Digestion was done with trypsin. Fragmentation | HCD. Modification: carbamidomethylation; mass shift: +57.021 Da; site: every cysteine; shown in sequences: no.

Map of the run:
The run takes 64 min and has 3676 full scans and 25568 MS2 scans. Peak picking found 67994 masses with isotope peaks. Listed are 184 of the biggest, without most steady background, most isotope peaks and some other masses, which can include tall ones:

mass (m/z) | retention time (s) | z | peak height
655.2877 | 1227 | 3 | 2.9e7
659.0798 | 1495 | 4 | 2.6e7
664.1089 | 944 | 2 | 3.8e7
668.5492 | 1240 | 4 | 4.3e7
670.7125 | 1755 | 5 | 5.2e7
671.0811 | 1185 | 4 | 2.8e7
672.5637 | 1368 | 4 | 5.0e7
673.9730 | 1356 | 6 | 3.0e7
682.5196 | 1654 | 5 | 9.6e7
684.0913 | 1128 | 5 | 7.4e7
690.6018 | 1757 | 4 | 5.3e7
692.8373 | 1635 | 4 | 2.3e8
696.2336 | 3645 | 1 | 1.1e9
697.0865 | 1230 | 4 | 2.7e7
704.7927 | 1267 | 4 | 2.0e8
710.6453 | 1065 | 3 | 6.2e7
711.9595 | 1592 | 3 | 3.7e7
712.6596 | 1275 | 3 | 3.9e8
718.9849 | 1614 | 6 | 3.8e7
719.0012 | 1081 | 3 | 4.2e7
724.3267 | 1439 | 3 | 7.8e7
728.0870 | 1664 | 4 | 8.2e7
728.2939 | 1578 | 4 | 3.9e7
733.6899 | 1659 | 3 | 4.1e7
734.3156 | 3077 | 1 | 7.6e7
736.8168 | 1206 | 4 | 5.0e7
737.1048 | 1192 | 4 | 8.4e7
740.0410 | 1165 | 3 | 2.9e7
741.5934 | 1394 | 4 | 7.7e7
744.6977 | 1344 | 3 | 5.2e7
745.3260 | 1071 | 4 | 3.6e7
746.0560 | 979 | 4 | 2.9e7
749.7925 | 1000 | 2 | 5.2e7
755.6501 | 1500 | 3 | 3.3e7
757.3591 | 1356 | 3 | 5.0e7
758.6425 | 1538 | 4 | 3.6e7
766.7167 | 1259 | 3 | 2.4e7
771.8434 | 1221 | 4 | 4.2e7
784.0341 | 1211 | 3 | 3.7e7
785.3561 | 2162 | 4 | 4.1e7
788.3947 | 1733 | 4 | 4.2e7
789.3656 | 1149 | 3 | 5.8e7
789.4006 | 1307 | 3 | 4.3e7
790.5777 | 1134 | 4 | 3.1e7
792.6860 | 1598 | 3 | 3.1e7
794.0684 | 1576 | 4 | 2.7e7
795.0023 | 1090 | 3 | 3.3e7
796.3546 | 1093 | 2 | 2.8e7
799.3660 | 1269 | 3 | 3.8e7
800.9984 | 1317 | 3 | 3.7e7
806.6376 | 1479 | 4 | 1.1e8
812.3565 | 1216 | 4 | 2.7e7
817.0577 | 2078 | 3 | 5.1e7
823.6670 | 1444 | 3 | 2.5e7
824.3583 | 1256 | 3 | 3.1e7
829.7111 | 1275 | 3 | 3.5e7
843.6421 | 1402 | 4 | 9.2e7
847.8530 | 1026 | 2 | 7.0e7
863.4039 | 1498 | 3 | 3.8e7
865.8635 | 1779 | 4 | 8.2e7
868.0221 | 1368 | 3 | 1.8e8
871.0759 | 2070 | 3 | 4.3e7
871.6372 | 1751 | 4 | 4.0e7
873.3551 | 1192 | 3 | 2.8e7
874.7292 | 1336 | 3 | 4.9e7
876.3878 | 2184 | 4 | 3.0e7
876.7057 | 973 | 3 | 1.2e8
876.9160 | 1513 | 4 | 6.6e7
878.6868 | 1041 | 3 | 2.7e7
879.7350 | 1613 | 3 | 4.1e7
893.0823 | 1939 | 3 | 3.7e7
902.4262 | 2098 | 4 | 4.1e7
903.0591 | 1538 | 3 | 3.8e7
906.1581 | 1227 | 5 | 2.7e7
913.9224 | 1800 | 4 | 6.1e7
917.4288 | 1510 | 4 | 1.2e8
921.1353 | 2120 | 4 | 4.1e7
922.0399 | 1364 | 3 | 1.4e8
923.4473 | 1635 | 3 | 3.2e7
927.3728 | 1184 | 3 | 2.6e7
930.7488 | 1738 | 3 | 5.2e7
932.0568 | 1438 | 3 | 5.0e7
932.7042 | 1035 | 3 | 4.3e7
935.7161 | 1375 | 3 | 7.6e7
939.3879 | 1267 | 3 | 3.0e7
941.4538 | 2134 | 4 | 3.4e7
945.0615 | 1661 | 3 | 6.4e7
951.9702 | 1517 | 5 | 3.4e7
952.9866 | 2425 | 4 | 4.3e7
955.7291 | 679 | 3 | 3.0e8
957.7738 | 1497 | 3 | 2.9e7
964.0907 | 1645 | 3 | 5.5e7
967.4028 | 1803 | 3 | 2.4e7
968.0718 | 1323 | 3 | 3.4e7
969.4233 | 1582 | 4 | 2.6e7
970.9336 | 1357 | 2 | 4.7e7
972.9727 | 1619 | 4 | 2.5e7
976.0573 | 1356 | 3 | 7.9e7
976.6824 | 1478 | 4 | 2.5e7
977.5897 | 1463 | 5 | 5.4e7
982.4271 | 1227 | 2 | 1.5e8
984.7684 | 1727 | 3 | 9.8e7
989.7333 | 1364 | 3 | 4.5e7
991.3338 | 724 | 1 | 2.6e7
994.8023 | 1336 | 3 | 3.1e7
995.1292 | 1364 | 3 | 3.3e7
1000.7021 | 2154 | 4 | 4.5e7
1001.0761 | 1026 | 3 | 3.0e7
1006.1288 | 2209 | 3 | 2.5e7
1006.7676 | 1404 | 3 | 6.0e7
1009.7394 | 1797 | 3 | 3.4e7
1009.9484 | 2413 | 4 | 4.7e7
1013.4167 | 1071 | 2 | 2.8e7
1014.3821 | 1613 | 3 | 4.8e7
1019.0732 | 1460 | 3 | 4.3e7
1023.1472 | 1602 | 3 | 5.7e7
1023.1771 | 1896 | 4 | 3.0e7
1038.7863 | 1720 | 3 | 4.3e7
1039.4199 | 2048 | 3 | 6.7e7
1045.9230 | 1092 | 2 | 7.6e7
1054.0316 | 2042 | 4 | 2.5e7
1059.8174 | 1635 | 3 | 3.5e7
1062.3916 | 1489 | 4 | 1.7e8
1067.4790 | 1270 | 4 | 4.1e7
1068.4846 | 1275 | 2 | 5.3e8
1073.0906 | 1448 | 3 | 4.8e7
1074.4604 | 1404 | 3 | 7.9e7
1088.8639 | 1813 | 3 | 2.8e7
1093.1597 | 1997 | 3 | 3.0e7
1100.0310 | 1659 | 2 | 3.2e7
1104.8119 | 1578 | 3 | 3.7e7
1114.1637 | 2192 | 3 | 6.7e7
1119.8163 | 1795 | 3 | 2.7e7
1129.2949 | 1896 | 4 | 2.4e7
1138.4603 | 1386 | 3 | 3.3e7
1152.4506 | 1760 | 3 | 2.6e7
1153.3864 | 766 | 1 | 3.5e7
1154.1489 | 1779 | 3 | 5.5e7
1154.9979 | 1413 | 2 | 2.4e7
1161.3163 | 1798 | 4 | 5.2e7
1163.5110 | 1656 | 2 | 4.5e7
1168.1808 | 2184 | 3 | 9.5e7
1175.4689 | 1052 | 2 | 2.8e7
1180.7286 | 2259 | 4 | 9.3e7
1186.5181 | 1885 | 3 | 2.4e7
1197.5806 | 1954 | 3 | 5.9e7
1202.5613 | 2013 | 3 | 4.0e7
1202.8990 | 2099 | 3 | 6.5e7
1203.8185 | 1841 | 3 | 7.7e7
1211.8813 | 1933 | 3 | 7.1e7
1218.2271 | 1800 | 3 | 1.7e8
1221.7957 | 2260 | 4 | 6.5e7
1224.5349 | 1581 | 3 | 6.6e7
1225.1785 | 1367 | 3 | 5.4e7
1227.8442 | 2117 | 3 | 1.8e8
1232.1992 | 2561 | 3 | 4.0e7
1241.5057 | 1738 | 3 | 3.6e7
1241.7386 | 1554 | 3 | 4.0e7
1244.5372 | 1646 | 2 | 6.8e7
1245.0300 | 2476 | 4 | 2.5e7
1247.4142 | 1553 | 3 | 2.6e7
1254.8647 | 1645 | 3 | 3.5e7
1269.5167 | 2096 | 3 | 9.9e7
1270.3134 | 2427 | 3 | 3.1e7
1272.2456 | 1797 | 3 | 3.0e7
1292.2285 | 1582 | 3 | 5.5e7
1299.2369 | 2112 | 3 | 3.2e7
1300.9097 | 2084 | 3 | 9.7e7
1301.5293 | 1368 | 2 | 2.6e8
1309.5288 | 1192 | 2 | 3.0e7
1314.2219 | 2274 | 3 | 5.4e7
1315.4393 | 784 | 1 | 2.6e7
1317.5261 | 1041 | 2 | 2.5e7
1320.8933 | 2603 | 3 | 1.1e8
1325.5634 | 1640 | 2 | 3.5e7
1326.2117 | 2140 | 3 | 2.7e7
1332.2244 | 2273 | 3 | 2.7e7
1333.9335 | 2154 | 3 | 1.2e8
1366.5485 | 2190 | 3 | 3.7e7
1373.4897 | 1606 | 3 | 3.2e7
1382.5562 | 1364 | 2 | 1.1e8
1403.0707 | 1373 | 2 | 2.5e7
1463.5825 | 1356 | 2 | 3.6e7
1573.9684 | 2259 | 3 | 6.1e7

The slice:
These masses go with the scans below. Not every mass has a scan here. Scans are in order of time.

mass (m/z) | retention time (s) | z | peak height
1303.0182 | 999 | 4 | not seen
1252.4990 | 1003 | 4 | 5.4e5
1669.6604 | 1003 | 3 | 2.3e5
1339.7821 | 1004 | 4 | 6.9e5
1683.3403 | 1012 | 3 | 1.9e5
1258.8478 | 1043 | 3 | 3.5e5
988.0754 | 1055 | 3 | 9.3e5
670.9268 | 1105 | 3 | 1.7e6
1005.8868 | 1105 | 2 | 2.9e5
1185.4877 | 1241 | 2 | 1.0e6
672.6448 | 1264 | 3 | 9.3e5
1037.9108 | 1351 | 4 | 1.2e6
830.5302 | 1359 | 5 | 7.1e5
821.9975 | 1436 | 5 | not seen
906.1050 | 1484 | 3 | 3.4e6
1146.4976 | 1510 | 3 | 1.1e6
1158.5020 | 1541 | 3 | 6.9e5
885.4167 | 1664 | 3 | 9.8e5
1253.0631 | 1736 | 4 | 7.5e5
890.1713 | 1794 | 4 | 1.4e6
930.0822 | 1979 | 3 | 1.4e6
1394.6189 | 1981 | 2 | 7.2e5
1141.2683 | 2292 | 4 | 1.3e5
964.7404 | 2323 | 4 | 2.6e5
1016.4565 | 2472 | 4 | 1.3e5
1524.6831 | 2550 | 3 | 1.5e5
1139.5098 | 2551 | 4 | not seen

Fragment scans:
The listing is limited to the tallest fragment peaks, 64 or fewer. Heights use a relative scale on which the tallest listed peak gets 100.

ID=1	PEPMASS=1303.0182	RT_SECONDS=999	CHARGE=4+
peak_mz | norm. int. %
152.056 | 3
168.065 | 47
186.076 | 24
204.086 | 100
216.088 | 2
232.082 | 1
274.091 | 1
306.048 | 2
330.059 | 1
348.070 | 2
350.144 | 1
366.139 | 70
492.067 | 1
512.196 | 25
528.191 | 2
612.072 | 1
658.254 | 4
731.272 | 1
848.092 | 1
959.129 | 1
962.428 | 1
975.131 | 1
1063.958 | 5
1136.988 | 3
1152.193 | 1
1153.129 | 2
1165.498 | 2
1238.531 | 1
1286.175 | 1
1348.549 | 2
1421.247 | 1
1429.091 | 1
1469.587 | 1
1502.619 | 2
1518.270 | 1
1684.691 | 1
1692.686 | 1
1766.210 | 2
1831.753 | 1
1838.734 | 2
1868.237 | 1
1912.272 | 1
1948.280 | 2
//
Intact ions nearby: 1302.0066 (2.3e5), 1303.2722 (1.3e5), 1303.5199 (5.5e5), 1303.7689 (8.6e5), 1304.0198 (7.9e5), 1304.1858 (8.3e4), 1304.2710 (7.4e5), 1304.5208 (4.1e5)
Shortlist: no reliable match

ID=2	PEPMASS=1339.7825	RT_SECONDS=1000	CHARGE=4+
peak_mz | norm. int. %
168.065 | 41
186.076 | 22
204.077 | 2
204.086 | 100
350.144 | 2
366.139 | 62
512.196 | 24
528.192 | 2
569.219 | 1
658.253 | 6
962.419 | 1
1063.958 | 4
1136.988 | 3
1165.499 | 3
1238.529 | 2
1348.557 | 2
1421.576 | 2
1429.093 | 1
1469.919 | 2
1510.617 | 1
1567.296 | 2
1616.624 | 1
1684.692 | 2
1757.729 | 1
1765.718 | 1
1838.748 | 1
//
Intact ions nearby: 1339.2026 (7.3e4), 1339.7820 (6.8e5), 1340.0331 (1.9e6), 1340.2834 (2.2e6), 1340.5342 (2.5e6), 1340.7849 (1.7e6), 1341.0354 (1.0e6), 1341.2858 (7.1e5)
Shortlist: no reliable match

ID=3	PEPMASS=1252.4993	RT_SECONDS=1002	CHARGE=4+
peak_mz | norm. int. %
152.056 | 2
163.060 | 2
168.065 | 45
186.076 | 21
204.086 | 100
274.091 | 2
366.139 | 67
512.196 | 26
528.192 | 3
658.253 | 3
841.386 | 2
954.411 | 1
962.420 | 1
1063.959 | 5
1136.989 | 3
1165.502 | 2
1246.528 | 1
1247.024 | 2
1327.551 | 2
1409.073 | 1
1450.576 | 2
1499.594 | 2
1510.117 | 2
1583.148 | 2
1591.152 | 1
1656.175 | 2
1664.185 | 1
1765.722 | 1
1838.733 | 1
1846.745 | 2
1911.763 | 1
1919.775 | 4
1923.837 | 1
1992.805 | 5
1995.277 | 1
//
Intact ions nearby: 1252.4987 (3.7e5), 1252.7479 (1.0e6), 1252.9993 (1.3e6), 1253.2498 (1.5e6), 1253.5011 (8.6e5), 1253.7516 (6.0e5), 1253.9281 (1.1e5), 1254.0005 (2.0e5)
Shortlist: unknown

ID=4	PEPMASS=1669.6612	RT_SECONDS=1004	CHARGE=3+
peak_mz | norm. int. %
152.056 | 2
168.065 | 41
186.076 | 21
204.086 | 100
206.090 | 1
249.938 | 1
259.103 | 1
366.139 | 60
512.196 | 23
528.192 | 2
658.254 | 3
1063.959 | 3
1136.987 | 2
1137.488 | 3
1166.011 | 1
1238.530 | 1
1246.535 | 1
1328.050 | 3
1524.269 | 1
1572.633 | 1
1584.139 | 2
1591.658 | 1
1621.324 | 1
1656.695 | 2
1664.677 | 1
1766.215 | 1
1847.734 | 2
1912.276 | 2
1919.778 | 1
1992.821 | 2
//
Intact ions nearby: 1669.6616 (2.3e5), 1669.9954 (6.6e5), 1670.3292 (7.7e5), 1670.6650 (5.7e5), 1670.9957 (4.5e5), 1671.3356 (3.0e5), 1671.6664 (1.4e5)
Shortlist: no peptide assigned

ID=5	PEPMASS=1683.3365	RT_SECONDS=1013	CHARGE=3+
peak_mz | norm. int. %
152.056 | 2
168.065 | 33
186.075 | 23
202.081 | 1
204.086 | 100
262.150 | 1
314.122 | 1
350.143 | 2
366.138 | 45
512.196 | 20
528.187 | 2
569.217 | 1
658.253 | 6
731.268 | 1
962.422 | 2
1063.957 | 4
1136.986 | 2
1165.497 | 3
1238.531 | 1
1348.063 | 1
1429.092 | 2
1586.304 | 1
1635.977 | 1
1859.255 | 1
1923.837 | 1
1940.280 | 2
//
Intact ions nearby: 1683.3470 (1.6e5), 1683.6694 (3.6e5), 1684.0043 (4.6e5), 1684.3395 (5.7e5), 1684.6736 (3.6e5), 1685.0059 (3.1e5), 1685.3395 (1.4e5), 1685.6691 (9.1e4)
Shortlist: no confident match

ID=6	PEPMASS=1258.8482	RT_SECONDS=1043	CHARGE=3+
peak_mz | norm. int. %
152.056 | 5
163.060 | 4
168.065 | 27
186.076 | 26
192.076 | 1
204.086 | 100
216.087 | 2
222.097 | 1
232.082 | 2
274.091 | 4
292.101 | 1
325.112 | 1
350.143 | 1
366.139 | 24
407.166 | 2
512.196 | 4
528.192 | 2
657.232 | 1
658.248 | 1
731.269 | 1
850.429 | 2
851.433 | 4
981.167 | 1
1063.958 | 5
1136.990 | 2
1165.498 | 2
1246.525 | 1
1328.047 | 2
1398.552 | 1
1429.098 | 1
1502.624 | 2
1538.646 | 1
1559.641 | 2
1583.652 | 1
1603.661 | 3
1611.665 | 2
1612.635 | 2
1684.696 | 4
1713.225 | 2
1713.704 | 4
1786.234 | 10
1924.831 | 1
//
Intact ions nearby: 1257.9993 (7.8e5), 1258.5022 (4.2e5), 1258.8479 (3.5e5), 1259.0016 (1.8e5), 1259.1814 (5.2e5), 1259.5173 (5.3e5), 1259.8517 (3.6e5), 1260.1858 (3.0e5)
Shortlist: not identified

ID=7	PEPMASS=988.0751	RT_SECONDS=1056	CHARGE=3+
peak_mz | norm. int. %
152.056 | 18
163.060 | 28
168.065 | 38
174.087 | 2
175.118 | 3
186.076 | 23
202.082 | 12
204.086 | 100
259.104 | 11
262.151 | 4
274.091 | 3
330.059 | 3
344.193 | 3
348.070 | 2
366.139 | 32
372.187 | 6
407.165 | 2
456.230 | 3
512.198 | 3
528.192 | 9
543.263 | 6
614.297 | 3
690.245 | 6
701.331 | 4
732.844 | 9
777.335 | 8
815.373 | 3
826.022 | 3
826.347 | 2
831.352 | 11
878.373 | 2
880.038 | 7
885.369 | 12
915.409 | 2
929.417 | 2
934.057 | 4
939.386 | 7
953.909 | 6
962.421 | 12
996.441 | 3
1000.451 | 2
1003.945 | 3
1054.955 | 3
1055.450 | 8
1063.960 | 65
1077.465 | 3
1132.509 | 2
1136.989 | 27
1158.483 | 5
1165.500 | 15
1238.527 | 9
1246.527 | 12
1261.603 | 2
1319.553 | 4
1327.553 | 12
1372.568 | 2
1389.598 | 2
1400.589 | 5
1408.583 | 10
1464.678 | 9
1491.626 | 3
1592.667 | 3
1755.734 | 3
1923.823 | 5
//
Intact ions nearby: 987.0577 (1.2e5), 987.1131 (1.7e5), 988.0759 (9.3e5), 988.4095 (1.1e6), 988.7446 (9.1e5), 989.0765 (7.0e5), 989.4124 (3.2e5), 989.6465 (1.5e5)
Shortlist:
- NSGLYTCQAN(+1038.38)NSASGHSR (confidence 90%)
Fragment annotation:
m/z 175.118: y1
m/z 262.151: y2
m/z 456.230: y4
m/z 543.263: y5
m/z 614.297: y6
m/z 701.331: y7
m/z 815.373: y8
m/z 929.417: y9
m/z 1000.451: y10
m/z 1389.598: y13
m/z 202.082: b2
m/z 259.104: b3
m/z 372.187: b4
m/z 1372.568: y13-NH3
m/z 174.087: a2
m/z 344.193: a4
m/z 168.065: HexNAc-2H2O oxonium
m/z 186.076: HexNAc-H2O oxonium
m/z 204.086: HexNAc oxonium
m/z 366.139: HexHexNAc oxonium
m/z 512.198: HexHexNAcFuc oxonium
m/z 528.192: Hex2HexNAc oxonium
m/z 777.335: Y2³⁺
m/z 826.022: Y2+Fuc³⁺
m/z 831.352: Y3³⁺
m/z 885.369: Y4³⁺
m/z 939.386: Y5³⁺
m/z 962.421: Y0²⁺
m/z 1063.960: Y1²⁺
m/z 1136.989: Y1+Fuc²⁺
m/z 1165.500: Y2²⁺
m/z 1238.527: Y2+Fuc²⁺
m/z 1246.527: Y3²⁺
m/z 1327.553: Y4²⁺
m/z 1408.583: Y5²⁺
m/z 1923.823: Y0

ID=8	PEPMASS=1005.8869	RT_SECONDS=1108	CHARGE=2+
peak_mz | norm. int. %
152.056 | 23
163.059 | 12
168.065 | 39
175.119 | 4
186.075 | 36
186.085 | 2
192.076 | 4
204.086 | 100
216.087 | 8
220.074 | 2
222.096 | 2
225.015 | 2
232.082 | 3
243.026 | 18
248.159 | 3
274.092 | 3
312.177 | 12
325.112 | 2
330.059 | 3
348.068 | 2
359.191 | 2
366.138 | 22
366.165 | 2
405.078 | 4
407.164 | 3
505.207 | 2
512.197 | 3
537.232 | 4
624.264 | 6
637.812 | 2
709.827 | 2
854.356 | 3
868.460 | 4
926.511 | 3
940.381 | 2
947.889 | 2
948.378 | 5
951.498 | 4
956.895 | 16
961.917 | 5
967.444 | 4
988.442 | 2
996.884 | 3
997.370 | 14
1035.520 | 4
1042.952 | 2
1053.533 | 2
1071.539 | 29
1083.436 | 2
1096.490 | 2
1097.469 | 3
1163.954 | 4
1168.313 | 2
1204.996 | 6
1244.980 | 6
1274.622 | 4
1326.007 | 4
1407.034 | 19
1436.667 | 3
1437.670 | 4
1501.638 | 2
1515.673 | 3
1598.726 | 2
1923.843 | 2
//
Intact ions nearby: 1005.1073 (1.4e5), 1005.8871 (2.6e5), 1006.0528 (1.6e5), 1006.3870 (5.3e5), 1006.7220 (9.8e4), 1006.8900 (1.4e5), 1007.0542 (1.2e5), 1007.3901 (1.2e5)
Shortlist:
- CSKES(+79.97)NEELTESCETK (confidence 90%)
Fragment annotation:
m/z 248.159: y2
m/z 537.232: y4
m/z 624.264: y5
m/z 854.356: y7
m/z 967.444: y8
m/z 1096.490: y9
m/z 505.207: b4
m/z 359.191: y3-H2O
m/z 220.074: a2
m/z 956.895: precursor-H3PO4²⁺
m/z 996.884: precursor-H2O²⁺
m/z 997.370: precursor-NH3²⁺

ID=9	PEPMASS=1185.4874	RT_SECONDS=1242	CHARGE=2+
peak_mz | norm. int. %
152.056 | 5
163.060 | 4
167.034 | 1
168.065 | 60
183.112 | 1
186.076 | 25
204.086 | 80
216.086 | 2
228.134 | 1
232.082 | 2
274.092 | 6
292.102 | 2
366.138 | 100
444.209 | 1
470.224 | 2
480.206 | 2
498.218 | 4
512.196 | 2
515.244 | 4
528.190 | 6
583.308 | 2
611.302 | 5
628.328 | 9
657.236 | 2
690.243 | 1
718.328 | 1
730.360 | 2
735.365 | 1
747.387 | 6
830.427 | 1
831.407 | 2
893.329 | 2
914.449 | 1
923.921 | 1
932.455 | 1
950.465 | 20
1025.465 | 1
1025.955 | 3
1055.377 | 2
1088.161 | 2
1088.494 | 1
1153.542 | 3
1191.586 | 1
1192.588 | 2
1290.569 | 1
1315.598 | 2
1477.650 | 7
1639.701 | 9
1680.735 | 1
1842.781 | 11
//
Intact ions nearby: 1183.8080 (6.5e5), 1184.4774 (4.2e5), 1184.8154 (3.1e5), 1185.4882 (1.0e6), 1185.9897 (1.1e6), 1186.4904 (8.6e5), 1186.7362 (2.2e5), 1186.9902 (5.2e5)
Shortlist: no confident match

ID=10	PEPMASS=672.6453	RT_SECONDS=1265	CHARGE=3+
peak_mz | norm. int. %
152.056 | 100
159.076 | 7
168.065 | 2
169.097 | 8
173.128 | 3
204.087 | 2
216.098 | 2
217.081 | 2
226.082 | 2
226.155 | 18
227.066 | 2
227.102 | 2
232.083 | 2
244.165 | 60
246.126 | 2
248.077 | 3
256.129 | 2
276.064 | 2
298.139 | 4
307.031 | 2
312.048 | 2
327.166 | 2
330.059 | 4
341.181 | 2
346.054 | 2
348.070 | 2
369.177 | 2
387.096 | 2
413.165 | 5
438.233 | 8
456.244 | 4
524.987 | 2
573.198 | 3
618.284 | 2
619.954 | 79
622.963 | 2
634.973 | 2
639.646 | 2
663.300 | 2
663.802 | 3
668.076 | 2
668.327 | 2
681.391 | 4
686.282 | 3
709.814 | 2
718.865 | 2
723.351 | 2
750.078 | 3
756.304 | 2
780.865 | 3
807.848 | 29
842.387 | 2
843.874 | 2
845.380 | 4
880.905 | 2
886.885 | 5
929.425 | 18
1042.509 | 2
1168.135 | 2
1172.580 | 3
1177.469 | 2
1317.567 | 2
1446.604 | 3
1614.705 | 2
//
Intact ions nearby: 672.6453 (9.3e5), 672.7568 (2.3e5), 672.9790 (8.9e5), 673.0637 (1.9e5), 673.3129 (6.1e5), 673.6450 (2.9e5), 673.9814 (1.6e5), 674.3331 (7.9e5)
Shortlist:
- SAPAEDCISSSTEPKPDPK (confidence 99%)
Fragment annotation:
m/z 244.165: y2
m/z 456.244: y4
m/z 681.391: y6
m/z 1172.580: y11
m/z 723.351: y13²⁺
m/z 780.865: y14²⁺
m/z 845.380: y15²⁺
m/z 880.905: y16²⁺
m/z 929.425: y17²⁺
m/z 619.954: y17³⁺
m/z 159.076: b2
m/z 256.129: b3
m/z 327.166: b4
m/z 886.885: b17²⁺
m/z 226.155: y2-H2O
m/z 341.181: y3-H2O
m/z 438.233: y4-H2O
m/z 298.139: int. PAE
m/z 369.177: int. APAE
m/z 413.165: int. PAED
m/z 573.198: int. PAEDC
m/z 686.282: int. PAEDCI

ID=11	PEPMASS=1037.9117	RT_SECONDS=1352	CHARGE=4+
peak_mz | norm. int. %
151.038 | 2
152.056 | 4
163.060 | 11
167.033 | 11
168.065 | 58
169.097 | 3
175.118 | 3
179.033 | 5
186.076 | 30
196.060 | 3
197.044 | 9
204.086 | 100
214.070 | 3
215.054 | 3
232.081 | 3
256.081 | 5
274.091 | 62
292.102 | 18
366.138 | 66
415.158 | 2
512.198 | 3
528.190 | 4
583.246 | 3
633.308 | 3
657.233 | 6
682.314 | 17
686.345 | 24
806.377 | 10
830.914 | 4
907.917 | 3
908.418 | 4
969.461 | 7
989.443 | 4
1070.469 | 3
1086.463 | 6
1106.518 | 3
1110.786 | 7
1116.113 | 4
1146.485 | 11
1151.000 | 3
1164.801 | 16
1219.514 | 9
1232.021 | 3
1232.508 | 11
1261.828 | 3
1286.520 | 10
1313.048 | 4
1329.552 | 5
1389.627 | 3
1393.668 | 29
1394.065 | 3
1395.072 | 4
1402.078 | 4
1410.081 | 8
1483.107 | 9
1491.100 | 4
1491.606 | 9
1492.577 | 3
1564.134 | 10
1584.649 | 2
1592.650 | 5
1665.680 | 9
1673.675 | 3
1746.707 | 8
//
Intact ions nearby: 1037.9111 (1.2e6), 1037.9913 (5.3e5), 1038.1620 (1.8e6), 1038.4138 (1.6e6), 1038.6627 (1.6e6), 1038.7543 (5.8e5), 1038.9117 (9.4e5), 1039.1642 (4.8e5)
Shortlist: unidentified

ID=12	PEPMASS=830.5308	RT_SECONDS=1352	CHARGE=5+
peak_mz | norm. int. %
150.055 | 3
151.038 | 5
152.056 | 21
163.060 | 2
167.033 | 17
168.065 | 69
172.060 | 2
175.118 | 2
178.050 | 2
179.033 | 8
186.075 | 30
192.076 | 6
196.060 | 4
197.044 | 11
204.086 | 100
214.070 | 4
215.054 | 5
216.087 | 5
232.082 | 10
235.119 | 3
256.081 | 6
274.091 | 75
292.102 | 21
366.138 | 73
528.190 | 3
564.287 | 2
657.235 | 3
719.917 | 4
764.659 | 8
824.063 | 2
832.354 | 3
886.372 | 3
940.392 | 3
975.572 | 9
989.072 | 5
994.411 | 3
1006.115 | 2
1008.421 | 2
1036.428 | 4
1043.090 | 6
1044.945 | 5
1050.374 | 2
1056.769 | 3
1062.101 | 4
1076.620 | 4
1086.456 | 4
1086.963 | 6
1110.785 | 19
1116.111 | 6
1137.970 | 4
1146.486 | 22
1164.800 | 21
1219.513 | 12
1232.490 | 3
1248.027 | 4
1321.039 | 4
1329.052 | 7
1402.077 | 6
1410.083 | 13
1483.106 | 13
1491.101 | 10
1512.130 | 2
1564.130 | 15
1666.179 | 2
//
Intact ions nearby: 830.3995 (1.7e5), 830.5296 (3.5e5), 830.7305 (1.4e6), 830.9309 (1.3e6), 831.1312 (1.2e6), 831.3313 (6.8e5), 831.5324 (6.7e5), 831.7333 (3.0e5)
Shortlist: no confident match

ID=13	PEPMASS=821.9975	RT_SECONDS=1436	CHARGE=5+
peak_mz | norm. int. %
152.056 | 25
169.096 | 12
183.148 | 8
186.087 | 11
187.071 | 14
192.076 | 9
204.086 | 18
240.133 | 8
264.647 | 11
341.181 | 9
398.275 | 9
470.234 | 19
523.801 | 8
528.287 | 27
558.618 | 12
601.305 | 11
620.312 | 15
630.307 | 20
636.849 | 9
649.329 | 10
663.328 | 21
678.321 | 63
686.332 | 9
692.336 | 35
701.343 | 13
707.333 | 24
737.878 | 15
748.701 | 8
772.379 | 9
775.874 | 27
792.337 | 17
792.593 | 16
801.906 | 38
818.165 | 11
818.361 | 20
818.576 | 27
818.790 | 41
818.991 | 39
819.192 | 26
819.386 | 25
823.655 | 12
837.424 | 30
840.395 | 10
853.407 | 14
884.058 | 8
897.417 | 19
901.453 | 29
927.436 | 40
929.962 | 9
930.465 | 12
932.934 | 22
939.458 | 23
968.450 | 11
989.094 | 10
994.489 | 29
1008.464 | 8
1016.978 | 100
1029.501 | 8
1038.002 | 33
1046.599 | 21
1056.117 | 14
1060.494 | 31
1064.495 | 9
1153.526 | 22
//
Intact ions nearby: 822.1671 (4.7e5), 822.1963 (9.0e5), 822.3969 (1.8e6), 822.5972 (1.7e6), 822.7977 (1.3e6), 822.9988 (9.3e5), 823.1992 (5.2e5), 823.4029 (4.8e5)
Shortlist:
- KVVAPVESHVPESNQAQGESPAANEGTTVQHPEAPQEEK (confidence 90%)
Fragment annotation:
m/z 630.307: y5
m/z 701.343: y6
m/z 927.436: y8
m/z 1064.495: y9
m/z 775.874: y14²⁺
m/z 840.395: y15²⁺
m/z 897.417: y16²⁺
m/z 932.934: y17²⁺
m/z 968.450: y18²⁺
m/z 1016.978: y19²⁺
m/z 678.321: y19³⁺
m/z 1060.494: y20²⁺
m/z 707.333: y20³⁺
m/z 1153.526: y22²⁺
m/z 398.275: b4
m/z 1046.599: b10
m/z 523.801: b10²⁺
m/z 636.849: b12²⁺
m/z 1008.464: y19-NH3²⁺
m/z 240.133: int. PAA
m/z 649.329: int. PVESHV

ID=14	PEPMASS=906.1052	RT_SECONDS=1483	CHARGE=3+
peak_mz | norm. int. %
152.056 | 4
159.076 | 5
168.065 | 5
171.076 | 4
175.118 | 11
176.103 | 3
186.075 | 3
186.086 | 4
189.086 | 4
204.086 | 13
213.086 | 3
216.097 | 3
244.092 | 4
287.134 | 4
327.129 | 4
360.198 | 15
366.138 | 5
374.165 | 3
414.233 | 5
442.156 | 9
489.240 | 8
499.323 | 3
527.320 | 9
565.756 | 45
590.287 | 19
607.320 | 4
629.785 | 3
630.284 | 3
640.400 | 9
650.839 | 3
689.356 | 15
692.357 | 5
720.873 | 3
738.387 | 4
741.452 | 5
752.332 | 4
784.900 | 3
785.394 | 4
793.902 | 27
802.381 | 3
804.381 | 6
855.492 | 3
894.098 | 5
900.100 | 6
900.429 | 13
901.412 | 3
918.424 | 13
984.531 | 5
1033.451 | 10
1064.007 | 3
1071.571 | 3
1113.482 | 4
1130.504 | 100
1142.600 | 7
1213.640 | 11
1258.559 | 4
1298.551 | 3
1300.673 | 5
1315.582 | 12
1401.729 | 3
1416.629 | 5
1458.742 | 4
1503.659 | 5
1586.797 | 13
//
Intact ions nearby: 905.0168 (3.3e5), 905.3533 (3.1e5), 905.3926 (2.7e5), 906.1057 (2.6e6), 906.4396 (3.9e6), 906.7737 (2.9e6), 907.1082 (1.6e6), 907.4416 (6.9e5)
Shortlist:
- KEGVILTNESAASTGQPDNDVTEGQR (confidence 99%)
Fragment annotation:
m/z 175.118: y1
m/z 360.198: y3
m/z 489.240: y4
m/z 590.287: y5
m/z 689.356: y6
m/z 804.381: y7
m/z 918.424: y8
m/z 1033.451: y9
m/z 1130.504: y10
m/z 565.756: y10²⁺
m/z 1258.559: y11
m/z 629.785: y11²⁺
m/z 1315.582: y12
m/z 1416.629: y13
m/z 1503.659: y14
m/z 752.332: y14²⁺
m/z 414.233: b4
m/z 527.320: b5
m/z 640.400: b6
m/z 741.452: b7
m/z 855.492: b8
m/z 984.531: b9
m/z 1071.571: b10
m/z 1142.600: b11
m/z 1213.640: b12
m/z 607.320: b12²⁺
m/z 1300.673: b13
m/z 650.839: b13²⁺
m/z 1401.729: b14
m/z 1458.742: b15
m/z 1586.797: b16
m/z 793.902: b16²⁺
m/z 1064.007: b21²⁺
m/z 287.134: y5-NH3²⁺
m/z 1113.482: y10-NH3
m/z 1298.551: y12-NH3
m/z 692.357: b14-H2O²⁺
m/z 720.873: b15-H2O²⁺
m/z 784.900: b16-H2O²⁺
m/z 785.394: b16-NH3²⁺
m/z 499.323: a5
m/z 900.100: precursor-H2O³⁺
m/z 900.429: precursor-NH3³⁺
m/z 159.076: int. SA
m/z 171.076: int. ST-H2O
m/z 186.086: int. GQ
m/z 189.086: int. ST
m/z 213.086: int. PD
m/z 216.097: int. TN
m/z 244.092: int. NE
m/z 327.129: int. PDN
m/z 374.165: int. STGQ
m/z 442.156: int. PDND
m/z 630.284: y11²⁺ M+1

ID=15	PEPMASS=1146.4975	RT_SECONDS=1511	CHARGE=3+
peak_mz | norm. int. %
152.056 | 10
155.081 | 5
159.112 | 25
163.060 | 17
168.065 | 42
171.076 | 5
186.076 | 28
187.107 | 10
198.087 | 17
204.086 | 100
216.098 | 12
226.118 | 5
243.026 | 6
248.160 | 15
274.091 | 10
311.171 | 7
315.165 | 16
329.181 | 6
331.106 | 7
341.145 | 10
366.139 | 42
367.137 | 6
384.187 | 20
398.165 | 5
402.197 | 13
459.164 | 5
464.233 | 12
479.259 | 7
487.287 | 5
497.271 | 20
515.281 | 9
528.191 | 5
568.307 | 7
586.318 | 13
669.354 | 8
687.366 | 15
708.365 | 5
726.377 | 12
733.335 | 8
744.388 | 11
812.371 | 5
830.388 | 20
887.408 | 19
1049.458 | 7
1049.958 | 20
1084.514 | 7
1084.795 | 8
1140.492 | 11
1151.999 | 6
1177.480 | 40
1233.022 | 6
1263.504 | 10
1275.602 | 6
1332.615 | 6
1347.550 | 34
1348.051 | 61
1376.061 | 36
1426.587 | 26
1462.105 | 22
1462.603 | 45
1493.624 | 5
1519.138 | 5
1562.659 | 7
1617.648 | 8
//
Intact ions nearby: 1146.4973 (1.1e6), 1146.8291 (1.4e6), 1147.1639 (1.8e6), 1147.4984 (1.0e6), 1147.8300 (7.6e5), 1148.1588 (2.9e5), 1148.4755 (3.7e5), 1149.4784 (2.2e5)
Shortlist:
- SVQSLATGPAGDP(+15.99)GCQTCAACGPGPHGPPGDTDTK (confidence 35%)
Fragment annotation:
m/z 248.160: y2
m/z 464.233: y4
m/z 733.335: y7
m/z 830.388: y8
m/z 887.408: y9
m/z 1275.602: y13
m/z 1332.615: y14
m/z 1177.480: y23²⁺
m/z 1263.504: y25²⁺
m/z 1347.550: y27²⁺
m/z 1376.061: y28²⁺
m/z 1426.587: y29²⁺
m/z 1462.105: y30²⁺
m/z 187.107: b2
m/z 315.165: b3
m/z 402.197: b4
m/z 515.281: b5
m/z 586.318: b6
m/z 687.366: b7
m/z 744.388: b8
m/z 812.371: y8-H2O
m/z 384.187: b4-H2O
m/z 497.271: b5-H2O
m/z 568.307: b6-H2O
m/z 669.354: b7-H2O
m/z 726.377: b8-H2O
m/z 159.112: a2
m/z 487.287: a5
m/z 1140.492: precursor-H2O³⁺
m/z 155.081: int. GP
m/z 171.076: int. P(+15.99)G
m/z 198.087: int. QS-H2O
m/z 216.098: int. QS
m/z 226.118: int. GPA
m/z 311.171: int. QSL-H2O
m/z 329.181: int. QSL
m/z 331.106: int. P(+15.99)GC
m/z 341.145: int. PAGD
m/z 459.164: int. P(+15.99)GCQ
m/z 1348.051: y27²⁺ M+1
m/z 1462.603: y30²⁺ M+1

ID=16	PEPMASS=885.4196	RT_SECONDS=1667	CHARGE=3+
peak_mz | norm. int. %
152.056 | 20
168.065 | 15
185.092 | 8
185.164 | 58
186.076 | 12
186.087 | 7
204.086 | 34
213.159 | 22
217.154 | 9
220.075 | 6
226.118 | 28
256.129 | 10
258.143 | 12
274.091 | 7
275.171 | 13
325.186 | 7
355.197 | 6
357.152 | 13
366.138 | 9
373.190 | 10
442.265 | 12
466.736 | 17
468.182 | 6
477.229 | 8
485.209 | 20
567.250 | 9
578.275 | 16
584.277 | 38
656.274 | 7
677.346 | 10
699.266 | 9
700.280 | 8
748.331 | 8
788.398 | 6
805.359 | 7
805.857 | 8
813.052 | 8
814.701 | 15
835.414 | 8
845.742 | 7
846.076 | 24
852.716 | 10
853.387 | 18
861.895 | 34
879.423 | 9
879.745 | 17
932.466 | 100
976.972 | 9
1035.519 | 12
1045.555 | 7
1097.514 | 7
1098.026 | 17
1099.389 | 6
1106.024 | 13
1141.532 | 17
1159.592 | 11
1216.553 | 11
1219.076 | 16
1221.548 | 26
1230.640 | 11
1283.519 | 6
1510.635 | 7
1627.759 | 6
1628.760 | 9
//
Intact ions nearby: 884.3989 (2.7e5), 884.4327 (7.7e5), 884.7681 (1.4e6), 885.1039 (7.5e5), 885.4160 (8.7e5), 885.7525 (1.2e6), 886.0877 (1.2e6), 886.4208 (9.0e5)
Shortlist:
- LVCSGENDNHGQIANLPSAVTSDQK (confidence 99%)
Fragment annotation:
m/z 275.171: y2
m/z 477.229: y4
m/z 578.275: y5
m/z 677.346: y6
m/z 835.414: y8
m/z 932.466: y9
m/z 466.736: y9²⁺
m/z 1045.555: y10
m/z 1159.592: y11
m/z 1230.640: y12
m/z 1098.026: y21²⁺
m/z 1141.532: y22²⁺
m/z 1221.548: y23²⁺
m/z 814.701: y23³⁺
m/z 213.159: b2
m/z 373.190: b3
m/z 656.274: b12²⁺
m/z 748.331: b14²⁺
m/z 805.359: b15²⁺
m/z 861.895: b16²⁺
m/z 258.143: y2-NH3
m/z 853.387: b16-NH3²⁺
m/z 185.164: a2
m/z 879.423: precursor-H2O³⁺
m/z 879.745: precursor-NH3³⁺
m/z 185.092: int. PS
m/z 186.087: int. GQ
m/z 256.129: int. PSA
m/z 325.186: int. NLP
m/z 355.197: int. PSAV
m/z 805.857: b15²⁺ M+1

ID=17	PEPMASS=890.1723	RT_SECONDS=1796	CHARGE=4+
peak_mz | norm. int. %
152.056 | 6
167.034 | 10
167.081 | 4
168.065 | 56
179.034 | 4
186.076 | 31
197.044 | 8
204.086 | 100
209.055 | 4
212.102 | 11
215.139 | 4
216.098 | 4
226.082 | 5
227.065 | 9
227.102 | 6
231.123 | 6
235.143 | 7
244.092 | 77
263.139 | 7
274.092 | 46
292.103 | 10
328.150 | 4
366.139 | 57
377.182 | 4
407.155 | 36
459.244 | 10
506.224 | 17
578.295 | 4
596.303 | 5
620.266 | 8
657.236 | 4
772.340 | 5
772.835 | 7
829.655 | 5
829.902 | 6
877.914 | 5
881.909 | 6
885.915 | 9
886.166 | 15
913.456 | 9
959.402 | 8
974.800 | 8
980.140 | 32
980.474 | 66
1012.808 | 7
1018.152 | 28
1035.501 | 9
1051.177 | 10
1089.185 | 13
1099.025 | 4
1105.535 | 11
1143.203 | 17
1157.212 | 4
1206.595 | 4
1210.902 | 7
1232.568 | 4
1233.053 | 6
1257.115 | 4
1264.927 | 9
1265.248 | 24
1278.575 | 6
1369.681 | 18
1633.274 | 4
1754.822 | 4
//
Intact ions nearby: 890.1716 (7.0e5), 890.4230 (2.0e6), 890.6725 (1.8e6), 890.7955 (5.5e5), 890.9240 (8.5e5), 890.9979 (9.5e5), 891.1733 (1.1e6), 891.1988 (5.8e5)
Shortlist:
- DQYVNPNSQTTLGQEKPSEQEMSEIKHPETI (confidence 90%)
Fragment annotation:
m/z 459.244: y4
m/z 596.303: y5
m/z 1754.822: y15
m/z 877.914: y15²⁺
m/z 1099.025: y19²⁺
m/z 980.140: y26³⁺
m/z 1018.152: y27³⁺
m/z 1051.177: y28³⁺
m/z 1105.535: y29³⁺
m/z 244.092: b2
m/z 407.155: b3
m/z 506.224: b4
m/z 620.266: b5
m/z 215.139: y2-H2O
m/z 578.295: y5-H2O
m/z 226.082: b2-H2O
m/z 227.065: b2-NH3
m/z 216.098: a2
m/z 885.915: precursor-NH3⁴⁺
m/z 328.150: int. PET
m/z 377.182: int. YVN
m/z 886.166: precursor-NH3⁴⁺ M+1
m/z 980.474: y26³⁺ M+1

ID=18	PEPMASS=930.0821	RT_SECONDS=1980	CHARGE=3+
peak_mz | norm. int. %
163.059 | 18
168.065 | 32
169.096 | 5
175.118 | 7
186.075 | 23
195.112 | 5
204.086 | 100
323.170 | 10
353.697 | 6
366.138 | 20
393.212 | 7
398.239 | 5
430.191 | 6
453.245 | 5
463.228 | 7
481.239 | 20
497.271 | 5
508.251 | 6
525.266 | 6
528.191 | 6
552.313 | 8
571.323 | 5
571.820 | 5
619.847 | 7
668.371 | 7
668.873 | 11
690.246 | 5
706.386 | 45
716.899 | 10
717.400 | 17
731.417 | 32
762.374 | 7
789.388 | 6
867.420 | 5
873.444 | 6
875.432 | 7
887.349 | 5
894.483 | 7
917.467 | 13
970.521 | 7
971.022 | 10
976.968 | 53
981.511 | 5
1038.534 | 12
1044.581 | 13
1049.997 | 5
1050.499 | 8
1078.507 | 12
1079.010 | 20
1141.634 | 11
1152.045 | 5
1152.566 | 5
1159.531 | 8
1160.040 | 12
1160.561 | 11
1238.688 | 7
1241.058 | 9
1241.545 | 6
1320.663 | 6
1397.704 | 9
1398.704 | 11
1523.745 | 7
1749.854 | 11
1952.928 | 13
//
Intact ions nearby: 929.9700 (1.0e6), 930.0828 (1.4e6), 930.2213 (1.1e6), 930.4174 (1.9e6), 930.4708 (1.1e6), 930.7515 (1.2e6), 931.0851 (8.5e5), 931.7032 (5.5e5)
Shortlist:
- SDLNPAN(+1038.38)GSYPFQALR (confidence 90%)
Fragment annotation:
m/z 175.118: y1
m/z 731.417: y6
m/z 894.483: y7
m/z 981.511: y8
m/z 1038.534: y9
m/z 1152.566: y10
m/z 1320.663: y12
m/z 430.191: b4
m/z 168.065: HexNAc-2H2O oxonium
m/z 186.075: HexNAc-H2O oxonium
m/z 204.086: HexNAc oxonium
m/z 366.138: HexHexNAc oxonium
m/z 528.191: Hex2HexNAc oxonium
m/z 875.432: Y0²⁺
m/z 976.968: Y1²⁺
m/z 1049.997: Y1+Fuc²⁺
m/z 1078.507: Y2²⁺
m/z 1159.531: Y3²⁺
m/z 1749.854: Y0
m/z 1952.928: Y1
m/z 169.096: int. PA
m/z 1050.499: Y1+Fuc²⁺ M+1
m/z 1079.010: Y2²⁺ M+1
m/z 1160.040: Y3²⁺ M+1

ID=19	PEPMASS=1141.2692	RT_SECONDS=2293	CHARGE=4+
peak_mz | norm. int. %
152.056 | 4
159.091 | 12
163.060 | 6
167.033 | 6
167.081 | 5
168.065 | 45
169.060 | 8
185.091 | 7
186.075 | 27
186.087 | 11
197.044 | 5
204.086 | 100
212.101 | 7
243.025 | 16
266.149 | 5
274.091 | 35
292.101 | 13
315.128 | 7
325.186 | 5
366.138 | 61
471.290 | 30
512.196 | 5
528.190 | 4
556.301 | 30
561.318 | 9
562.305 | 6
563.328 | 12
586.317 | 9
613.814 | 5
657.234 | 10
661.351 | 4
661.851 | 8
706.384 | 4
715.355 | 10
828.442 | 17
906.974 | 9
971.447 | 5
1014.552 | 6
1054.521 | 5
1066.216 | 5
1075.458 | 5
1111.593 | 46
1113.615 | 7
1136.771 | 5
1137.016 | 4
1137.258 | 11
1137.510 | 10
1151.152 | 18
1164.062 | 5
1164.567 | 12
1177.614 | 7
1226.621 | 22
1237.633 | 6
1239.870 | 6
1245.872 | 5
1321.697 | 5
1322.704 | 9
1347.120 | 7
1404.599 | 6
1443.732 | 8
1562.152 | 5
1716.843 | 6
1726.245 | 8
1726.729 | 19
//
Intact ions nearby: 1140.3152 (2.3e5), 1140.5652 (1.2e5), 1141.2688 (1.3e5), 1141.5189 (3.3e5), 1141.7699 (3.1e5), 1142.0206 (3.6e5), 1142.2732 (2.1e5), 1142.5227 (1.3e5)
Shortlist:
- GQEPNDTNQYLKPPSRPS(+79.97)PDSSESDWETLDPSVLEDPNLK (confidence 20%)
- GQEPNDTNQY(+79.97)LKPPSRPSPDSSESDWETLDPSVLEDPNLK (confidence 15%)
Too few site-determining ions to place the modification firmly.
Fragment annotation (top candidate):
m/z 471.290: y4
m/z 586.317: y5
m/z 715.355: y6
m/z 828.442: y7
m/z 1111.593: y10
m/z 556.301: y10²⁺
m/z 1226.621: y11
m/z 613.814: y11²⁺
m/z 186.087: b2
m/z 315.128: b3
m/z 1151.152: b30³⁺
m/z 1321.697: y12-H2O
m/z 661.351: y12-H2O²⁺
m/z 169.060: b2-NH3
m/z 1136.771: precursor-H2O⁴⁺
m/z 1137.016: precursor-NH3⁴⁺
m/z 325.186: int. PNL
m/z 159.091: W immonium
m/z 1137.258: precursor-NH3⁴⁺ M+1
m/z 1137.510: precursor-NH3⁴⁺ M+2

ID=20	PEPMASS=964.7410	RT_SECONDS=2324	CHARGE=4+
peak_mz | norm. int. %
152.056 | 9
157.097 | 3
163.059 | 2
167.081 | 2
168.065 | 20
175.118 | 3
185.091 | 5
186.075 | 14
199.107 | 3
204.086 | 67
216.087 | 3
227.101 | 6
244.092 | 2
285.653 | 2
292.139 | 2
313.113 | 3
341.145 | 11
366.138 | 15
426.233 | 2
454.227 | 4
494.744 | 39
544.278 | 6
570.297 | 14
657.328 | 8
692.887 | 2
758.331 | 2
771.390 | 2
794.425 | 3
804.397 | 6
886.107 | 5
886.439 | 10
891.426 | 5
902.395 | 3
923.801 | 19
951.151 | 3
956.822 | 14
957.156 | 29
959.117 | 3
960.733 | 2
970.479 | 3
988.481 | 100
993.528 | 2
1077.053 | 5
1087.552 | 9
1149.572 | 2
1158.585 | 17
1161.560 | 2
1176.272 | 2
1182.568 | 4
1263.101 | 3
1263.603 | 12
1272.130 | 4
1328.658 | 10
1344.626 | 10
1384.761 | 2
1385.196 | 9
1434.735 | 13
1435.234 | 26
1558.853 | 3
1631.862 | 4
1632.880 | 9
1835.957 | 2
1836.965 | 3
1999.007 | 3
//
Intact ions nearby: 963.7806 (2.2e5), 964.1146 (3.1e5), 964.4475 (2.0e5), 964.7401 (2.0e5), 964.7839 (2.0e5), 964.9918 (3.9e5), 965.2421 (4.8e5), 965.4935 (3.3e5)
Shortlist:
- DSQN(+0.98)GAIAPGHVSVIRPPQNLYPENIVPSFSPGPSGR (confidence 90%)
Fragment annotation:
m/z 175.118: y1
m/z 570.297: y6
m/z 285.653: y6²⁺
m/z 657.328: y7
m/z 804.397: y8
m/z 891.426: y9
m/z 988.481: y10
m/z 494.744: y10²⁺
m/z 1087.552: y11
m/z 544.278: y11²⁺
m/z 758.331: b8
m/z 1077.053: b21²⁺
m/z 1158.585: b22²⁺
m/z 1328.658: b25²⁺
m/z 886.107: b25³⁺
m/z 1385.196: b26²⁺
m/z 923.801: b26³⁺
m/z 1434.735: b27²⁺
m/z 956.822: b27³⁺
m/z 970.479: y10-H2O
m/z 313.113: b3-H2O
m/z 1149.572: b22-H2O²⁺
m/z 157.097: int. PS-CO
m/z 167.081: int. PS-H2O
m/z 185.091: int. PS
m/z 199.107: int. PE-CO
m/z 227.101: int. PE
m/z 244.092: int. QN(+0.98)
m/z 292.139: int. PGH
m/z 341.145: int. PEN
m/z 454.227: int. PENI
m/z 886.439: b25³⁺ M+1
m/z 957.156: b27³⁺ M+1
m/z 1435.234: b27²⁺ M+1

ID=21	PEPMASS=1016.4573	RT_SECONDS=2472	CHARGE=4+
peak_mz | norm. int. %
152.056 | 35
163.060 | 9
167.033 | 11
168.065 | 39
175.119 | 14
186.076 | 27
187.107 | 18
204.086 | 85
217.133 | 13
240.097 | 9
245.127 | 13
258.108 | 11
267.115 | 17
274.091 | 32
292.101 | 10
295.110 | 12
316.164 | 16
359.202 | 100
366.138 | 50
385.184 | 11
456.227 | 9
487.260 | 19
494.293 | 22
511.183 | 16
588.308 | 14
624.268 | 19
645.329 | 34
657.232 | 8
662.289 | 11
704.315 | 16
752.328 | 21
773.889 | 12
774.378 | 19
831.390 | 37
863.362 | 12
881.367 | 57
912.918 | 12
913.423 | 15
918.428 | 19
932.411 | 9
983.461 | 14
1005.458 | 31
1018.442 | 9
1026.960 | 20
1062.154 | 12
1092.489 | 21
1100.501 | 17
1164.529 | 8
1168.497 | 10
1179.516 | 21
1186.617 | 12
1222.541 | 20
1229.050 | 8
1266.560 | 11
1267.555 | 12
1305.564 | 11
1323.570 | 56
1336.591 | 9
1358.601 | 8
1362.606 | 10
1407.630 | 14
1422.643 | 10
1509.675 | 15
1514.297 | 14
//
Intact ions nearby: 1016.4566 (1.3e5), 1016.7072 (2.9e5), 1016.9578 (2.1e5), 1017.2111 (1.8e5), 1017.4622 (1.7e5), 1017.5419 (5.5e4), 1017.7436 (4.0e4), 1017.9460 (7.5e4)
Shortlist:
- MYTDIQEPMLNAAQEQFGGNPFASVGSSSSSGEGTQPSR (confidence 99%)
Fragment annotation:
m/z 175.119: y1
m/z 359.202: y3
m/z 487.260: y4
m/z 588.308: y5
m/z 645.329: y6
m/z 774.378: y7
m/z 831.390: y8
m/z 918.428: y9
m/z 1005.458: y10
m/z 1092.489: y11
m/z 1179.516: y12
m/z 1266.560: y13
m/z 1323.570: y14
m/z 662.289: y14²⁺
m/z 1422.643: y15
m/z 1509.675: y16
m/z 912.918: y19²⁺
m/z 1026.960: y22²⁺
m/z 1100.501: y23²⁺
m/z 1164.529: y24²⁺
m/z 1229.050: y25²⁺
m/z 295.110: b2
m/z 511.183: b4
m/z 624.268: b5
m/z 752.328: b6
m/z 881.367: b7
m/z 1222.541: b10
m/z 1336.591: b11
m/z 1407.630: b12
m/z 245.127: y2-NH3
m/z 1305.564: y14-H2O
m/z 1018.442: y22-NH3²⁺
m/z 863.362: b7-H2O
m/z 267.115: a2
m/z 187.107: int. SV
m/z 240.097: int. QE-H2O
m/z 258.108: int. QE
m/z 316.164: int. PFA
m/z 385.184: int. NAAQ
m/z 456.227: int. PMLN
m/z 913.423: y19²⁺ M+1
m/z 1267.555: y13 M+1

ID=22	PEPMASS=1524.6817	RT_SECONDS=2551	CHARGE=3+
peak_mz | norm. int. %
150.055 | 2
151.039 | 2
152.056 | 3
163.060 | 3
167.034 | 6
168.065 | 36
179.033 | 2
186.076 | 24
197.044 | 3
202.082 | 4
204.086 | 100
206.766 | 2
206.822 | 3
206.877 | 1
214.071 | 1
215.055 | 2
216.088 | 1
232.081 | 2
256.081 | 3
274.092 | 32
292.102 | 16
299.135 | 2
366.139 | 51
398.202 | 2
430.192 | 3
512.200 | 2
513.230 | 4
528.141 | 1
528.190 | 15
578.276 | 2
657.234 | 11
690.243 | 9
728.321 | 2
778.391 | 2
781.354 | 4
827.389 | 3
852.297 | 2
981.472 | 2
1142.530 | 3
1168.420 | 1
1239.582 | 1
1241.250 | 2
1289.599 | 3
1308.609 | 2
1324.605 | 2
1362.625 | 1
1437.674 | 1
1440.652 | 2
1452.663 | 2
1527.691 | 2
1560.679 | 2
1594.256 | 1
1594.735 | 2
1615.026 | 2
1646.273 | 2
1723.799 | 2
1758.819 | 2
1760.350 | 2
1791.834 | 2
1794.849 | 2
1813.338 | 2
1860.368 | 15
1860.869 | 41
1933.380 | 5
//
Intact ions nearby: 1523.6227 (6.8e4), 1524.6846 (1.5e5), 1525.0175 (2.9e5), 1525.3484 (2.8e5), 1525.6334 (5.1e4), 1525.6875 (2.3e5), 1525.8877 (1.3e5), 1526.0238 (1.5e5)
Shortlist:
- SNLDPSNVDSLFYAAQASQALSGCEISISNETK carrying about 1054 Da of N-glycan of unsettled composition, taking the precursor as the M+1 isotope peak (confidence 90%)
Fragment annotation:
m/z 578.276: y5
m/z 778.391: y7
m/z 1324.605: y12
m/z 1437.674: y13
m/z 1723.799: y16
m/z 1794.849: y17
m/z 202.082: b2
m/z 430.192: b4
m/z 728.321: b7
m/z 827.389: b8
m/z 1142.530: b11
m/z 1289.599: b12
m/z 1452.663: b13
m/z 1594.735: b15
m/z 168.065: HexNAc-2H2O oxonium
m/z 186.076: HexNAc-H2O oxonium
m/z 204.086: HexNAc oxonium
m/z 366.139: HexHexNAc oxonium
m/z 528.190: Hex2HexNAc oxonium
m/z 1758.819: Y0²⁺
m/z 1860.368: Y1²⁺
m/z 299.135: int. PSN
m/z 398.202: int. PSNV
m/z 513.230: int. PSNVD
m/z 1860.869: Y1²⁺ M+1

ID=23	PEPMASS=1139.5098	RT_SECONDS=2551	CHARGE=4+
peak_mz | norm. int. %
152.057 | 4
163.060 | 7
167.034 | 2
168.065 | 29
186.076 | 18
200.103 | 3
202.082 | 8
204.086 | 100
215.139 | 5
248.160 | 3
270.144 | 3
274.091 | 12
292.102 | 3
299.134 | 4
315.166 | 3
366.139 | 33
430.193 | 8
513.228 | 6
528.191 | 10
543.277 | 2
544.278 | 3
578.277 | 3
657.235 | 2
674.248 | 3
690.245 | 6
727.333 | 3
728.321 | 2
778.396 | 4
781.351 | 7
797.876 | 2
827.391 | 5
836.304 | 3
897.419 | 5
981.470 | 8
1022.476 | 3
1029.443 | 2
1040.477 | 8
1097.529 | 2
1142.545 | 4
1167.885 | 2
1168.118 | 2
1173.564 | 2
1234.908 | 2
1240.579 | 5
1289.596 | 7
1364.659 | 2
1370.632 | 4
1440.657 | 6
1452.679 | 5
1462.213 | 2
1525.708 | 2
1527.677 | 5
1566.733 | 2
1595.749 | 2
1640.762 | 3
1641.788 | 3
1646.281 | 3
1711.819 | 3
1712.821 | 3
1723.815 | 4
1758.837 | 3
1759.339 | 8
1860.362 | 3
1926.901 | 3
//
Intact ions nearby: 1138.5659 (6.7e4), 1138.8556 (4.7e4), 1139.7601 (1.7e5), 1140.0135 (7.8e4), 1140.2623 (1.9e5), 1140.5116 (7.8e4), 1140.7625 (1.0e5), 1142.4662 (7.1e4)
Shortlist:
- SNLDPSNVDSLFYAAQASQALSGCEISISNETK with an N-glycan of about 1038 Da, composition not settled (confidence 90%)
Fragment annotation:
m/z 248.160: y2
m/z 578.277: y5
m/z 778.396: y7
m/z 1723.815: y16
m/z 202.082: b2
m/z 315.166: b3
m/z 430.193: b4
m/z 728.321: b7
m/z 827.391: b8
m/z 1029.443: b10
m/z 1289.596: b12
m/z 168.065: HexNAc-2H2O oxonium
m/z 186.076: HexNAc-H2O oxonium
m/z 204.086: HexNAc oxonium
m/z 366.139: HexHexNAc oxonium
m/z 528.191: Hex2HexNAc oxonium
m/z 1240.579: Y1³⁺
m/z 1758.837: Y0²⁺
m/z 1860.362: Y1²⁺
m/z 200.103: int. AQ
m/z 299.134: int. PSN
m/z 513.228: int. PSNVD
m/z 1759.339: Y0²⁺ M+1

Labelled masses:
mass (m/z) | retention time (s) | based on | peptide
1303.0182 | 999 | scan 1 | not assigned
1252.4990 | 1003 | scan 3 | not assigned
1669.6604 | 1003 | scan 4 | not assigned
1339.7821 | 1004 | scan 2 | not assigned
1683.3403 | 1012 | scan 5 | not assigned
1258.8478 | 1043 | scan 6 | not assigned
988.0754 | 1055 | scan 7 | NSGLYTCQAN(+1038.38)NSASGHSR
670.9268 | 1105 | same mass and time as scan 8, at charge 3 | CSKES(+79.97)NEELTESCETK
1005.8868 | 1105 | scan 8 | CSKES(+79.97)NEELTESCETK
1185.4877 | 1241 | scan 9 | not assigned
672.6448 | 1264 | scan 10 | SAPAEDCISSSTEPKPDPK
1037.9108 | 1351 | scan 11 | not assigned
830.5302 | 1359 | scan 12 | not assigned
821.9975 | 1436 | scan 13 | KVVAPVESHVPESNQAQGESPAANEGTTVQHPEAPQEEK
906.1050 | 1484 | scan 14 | KEGVILTNESAASTGQPDNDVTEGQR
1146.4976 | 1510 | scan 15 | SVQSLATGPAGDP(+15.99)GCQTCAACGPGPHGPPGDTDTK (only a guess)
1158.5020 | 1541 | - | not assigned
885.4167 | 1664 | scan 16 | LVCSGENDNHGQIANLPSAVTSDQK
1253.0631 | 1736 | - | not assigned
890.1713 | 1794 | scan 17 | DQYVNPNSQTTLGQEKPSEQEMSEIKHPETI
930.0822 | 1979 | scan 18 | SDLNPAN(+1038.38)GSYPFQALR
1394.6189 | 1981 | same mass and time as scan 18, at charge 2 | SDLNPAN(+1038.38)GSYPFQALR
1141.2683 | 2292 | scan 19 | GQEPNDTNQYLKPPSRPS(+79.97)PDSSESDWETLDPSVLEDPNLK (only a guess)
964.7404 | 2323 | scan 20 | DSQN(+0.98)GAIAPGHVSVIRPPQNLYPENIVPSFSPGPSGR
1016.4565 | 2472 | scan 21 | MYTDIQEPMLNAAQEQFGGNPFASVGSSSSSGEGTQPSR
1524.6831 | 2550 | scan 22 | SNLDPSNVDSLFYAAQASQALSGCEISISNETK carrying about 1054 Da of N-glycan of unsettled composition, taking the precursor as the M+1 isotope peak
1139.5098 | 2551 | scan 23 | SNLDPSNVDSLFYAAQASQALSGCEISISNETK plus an N-glycan near 1038 Da; its composition is open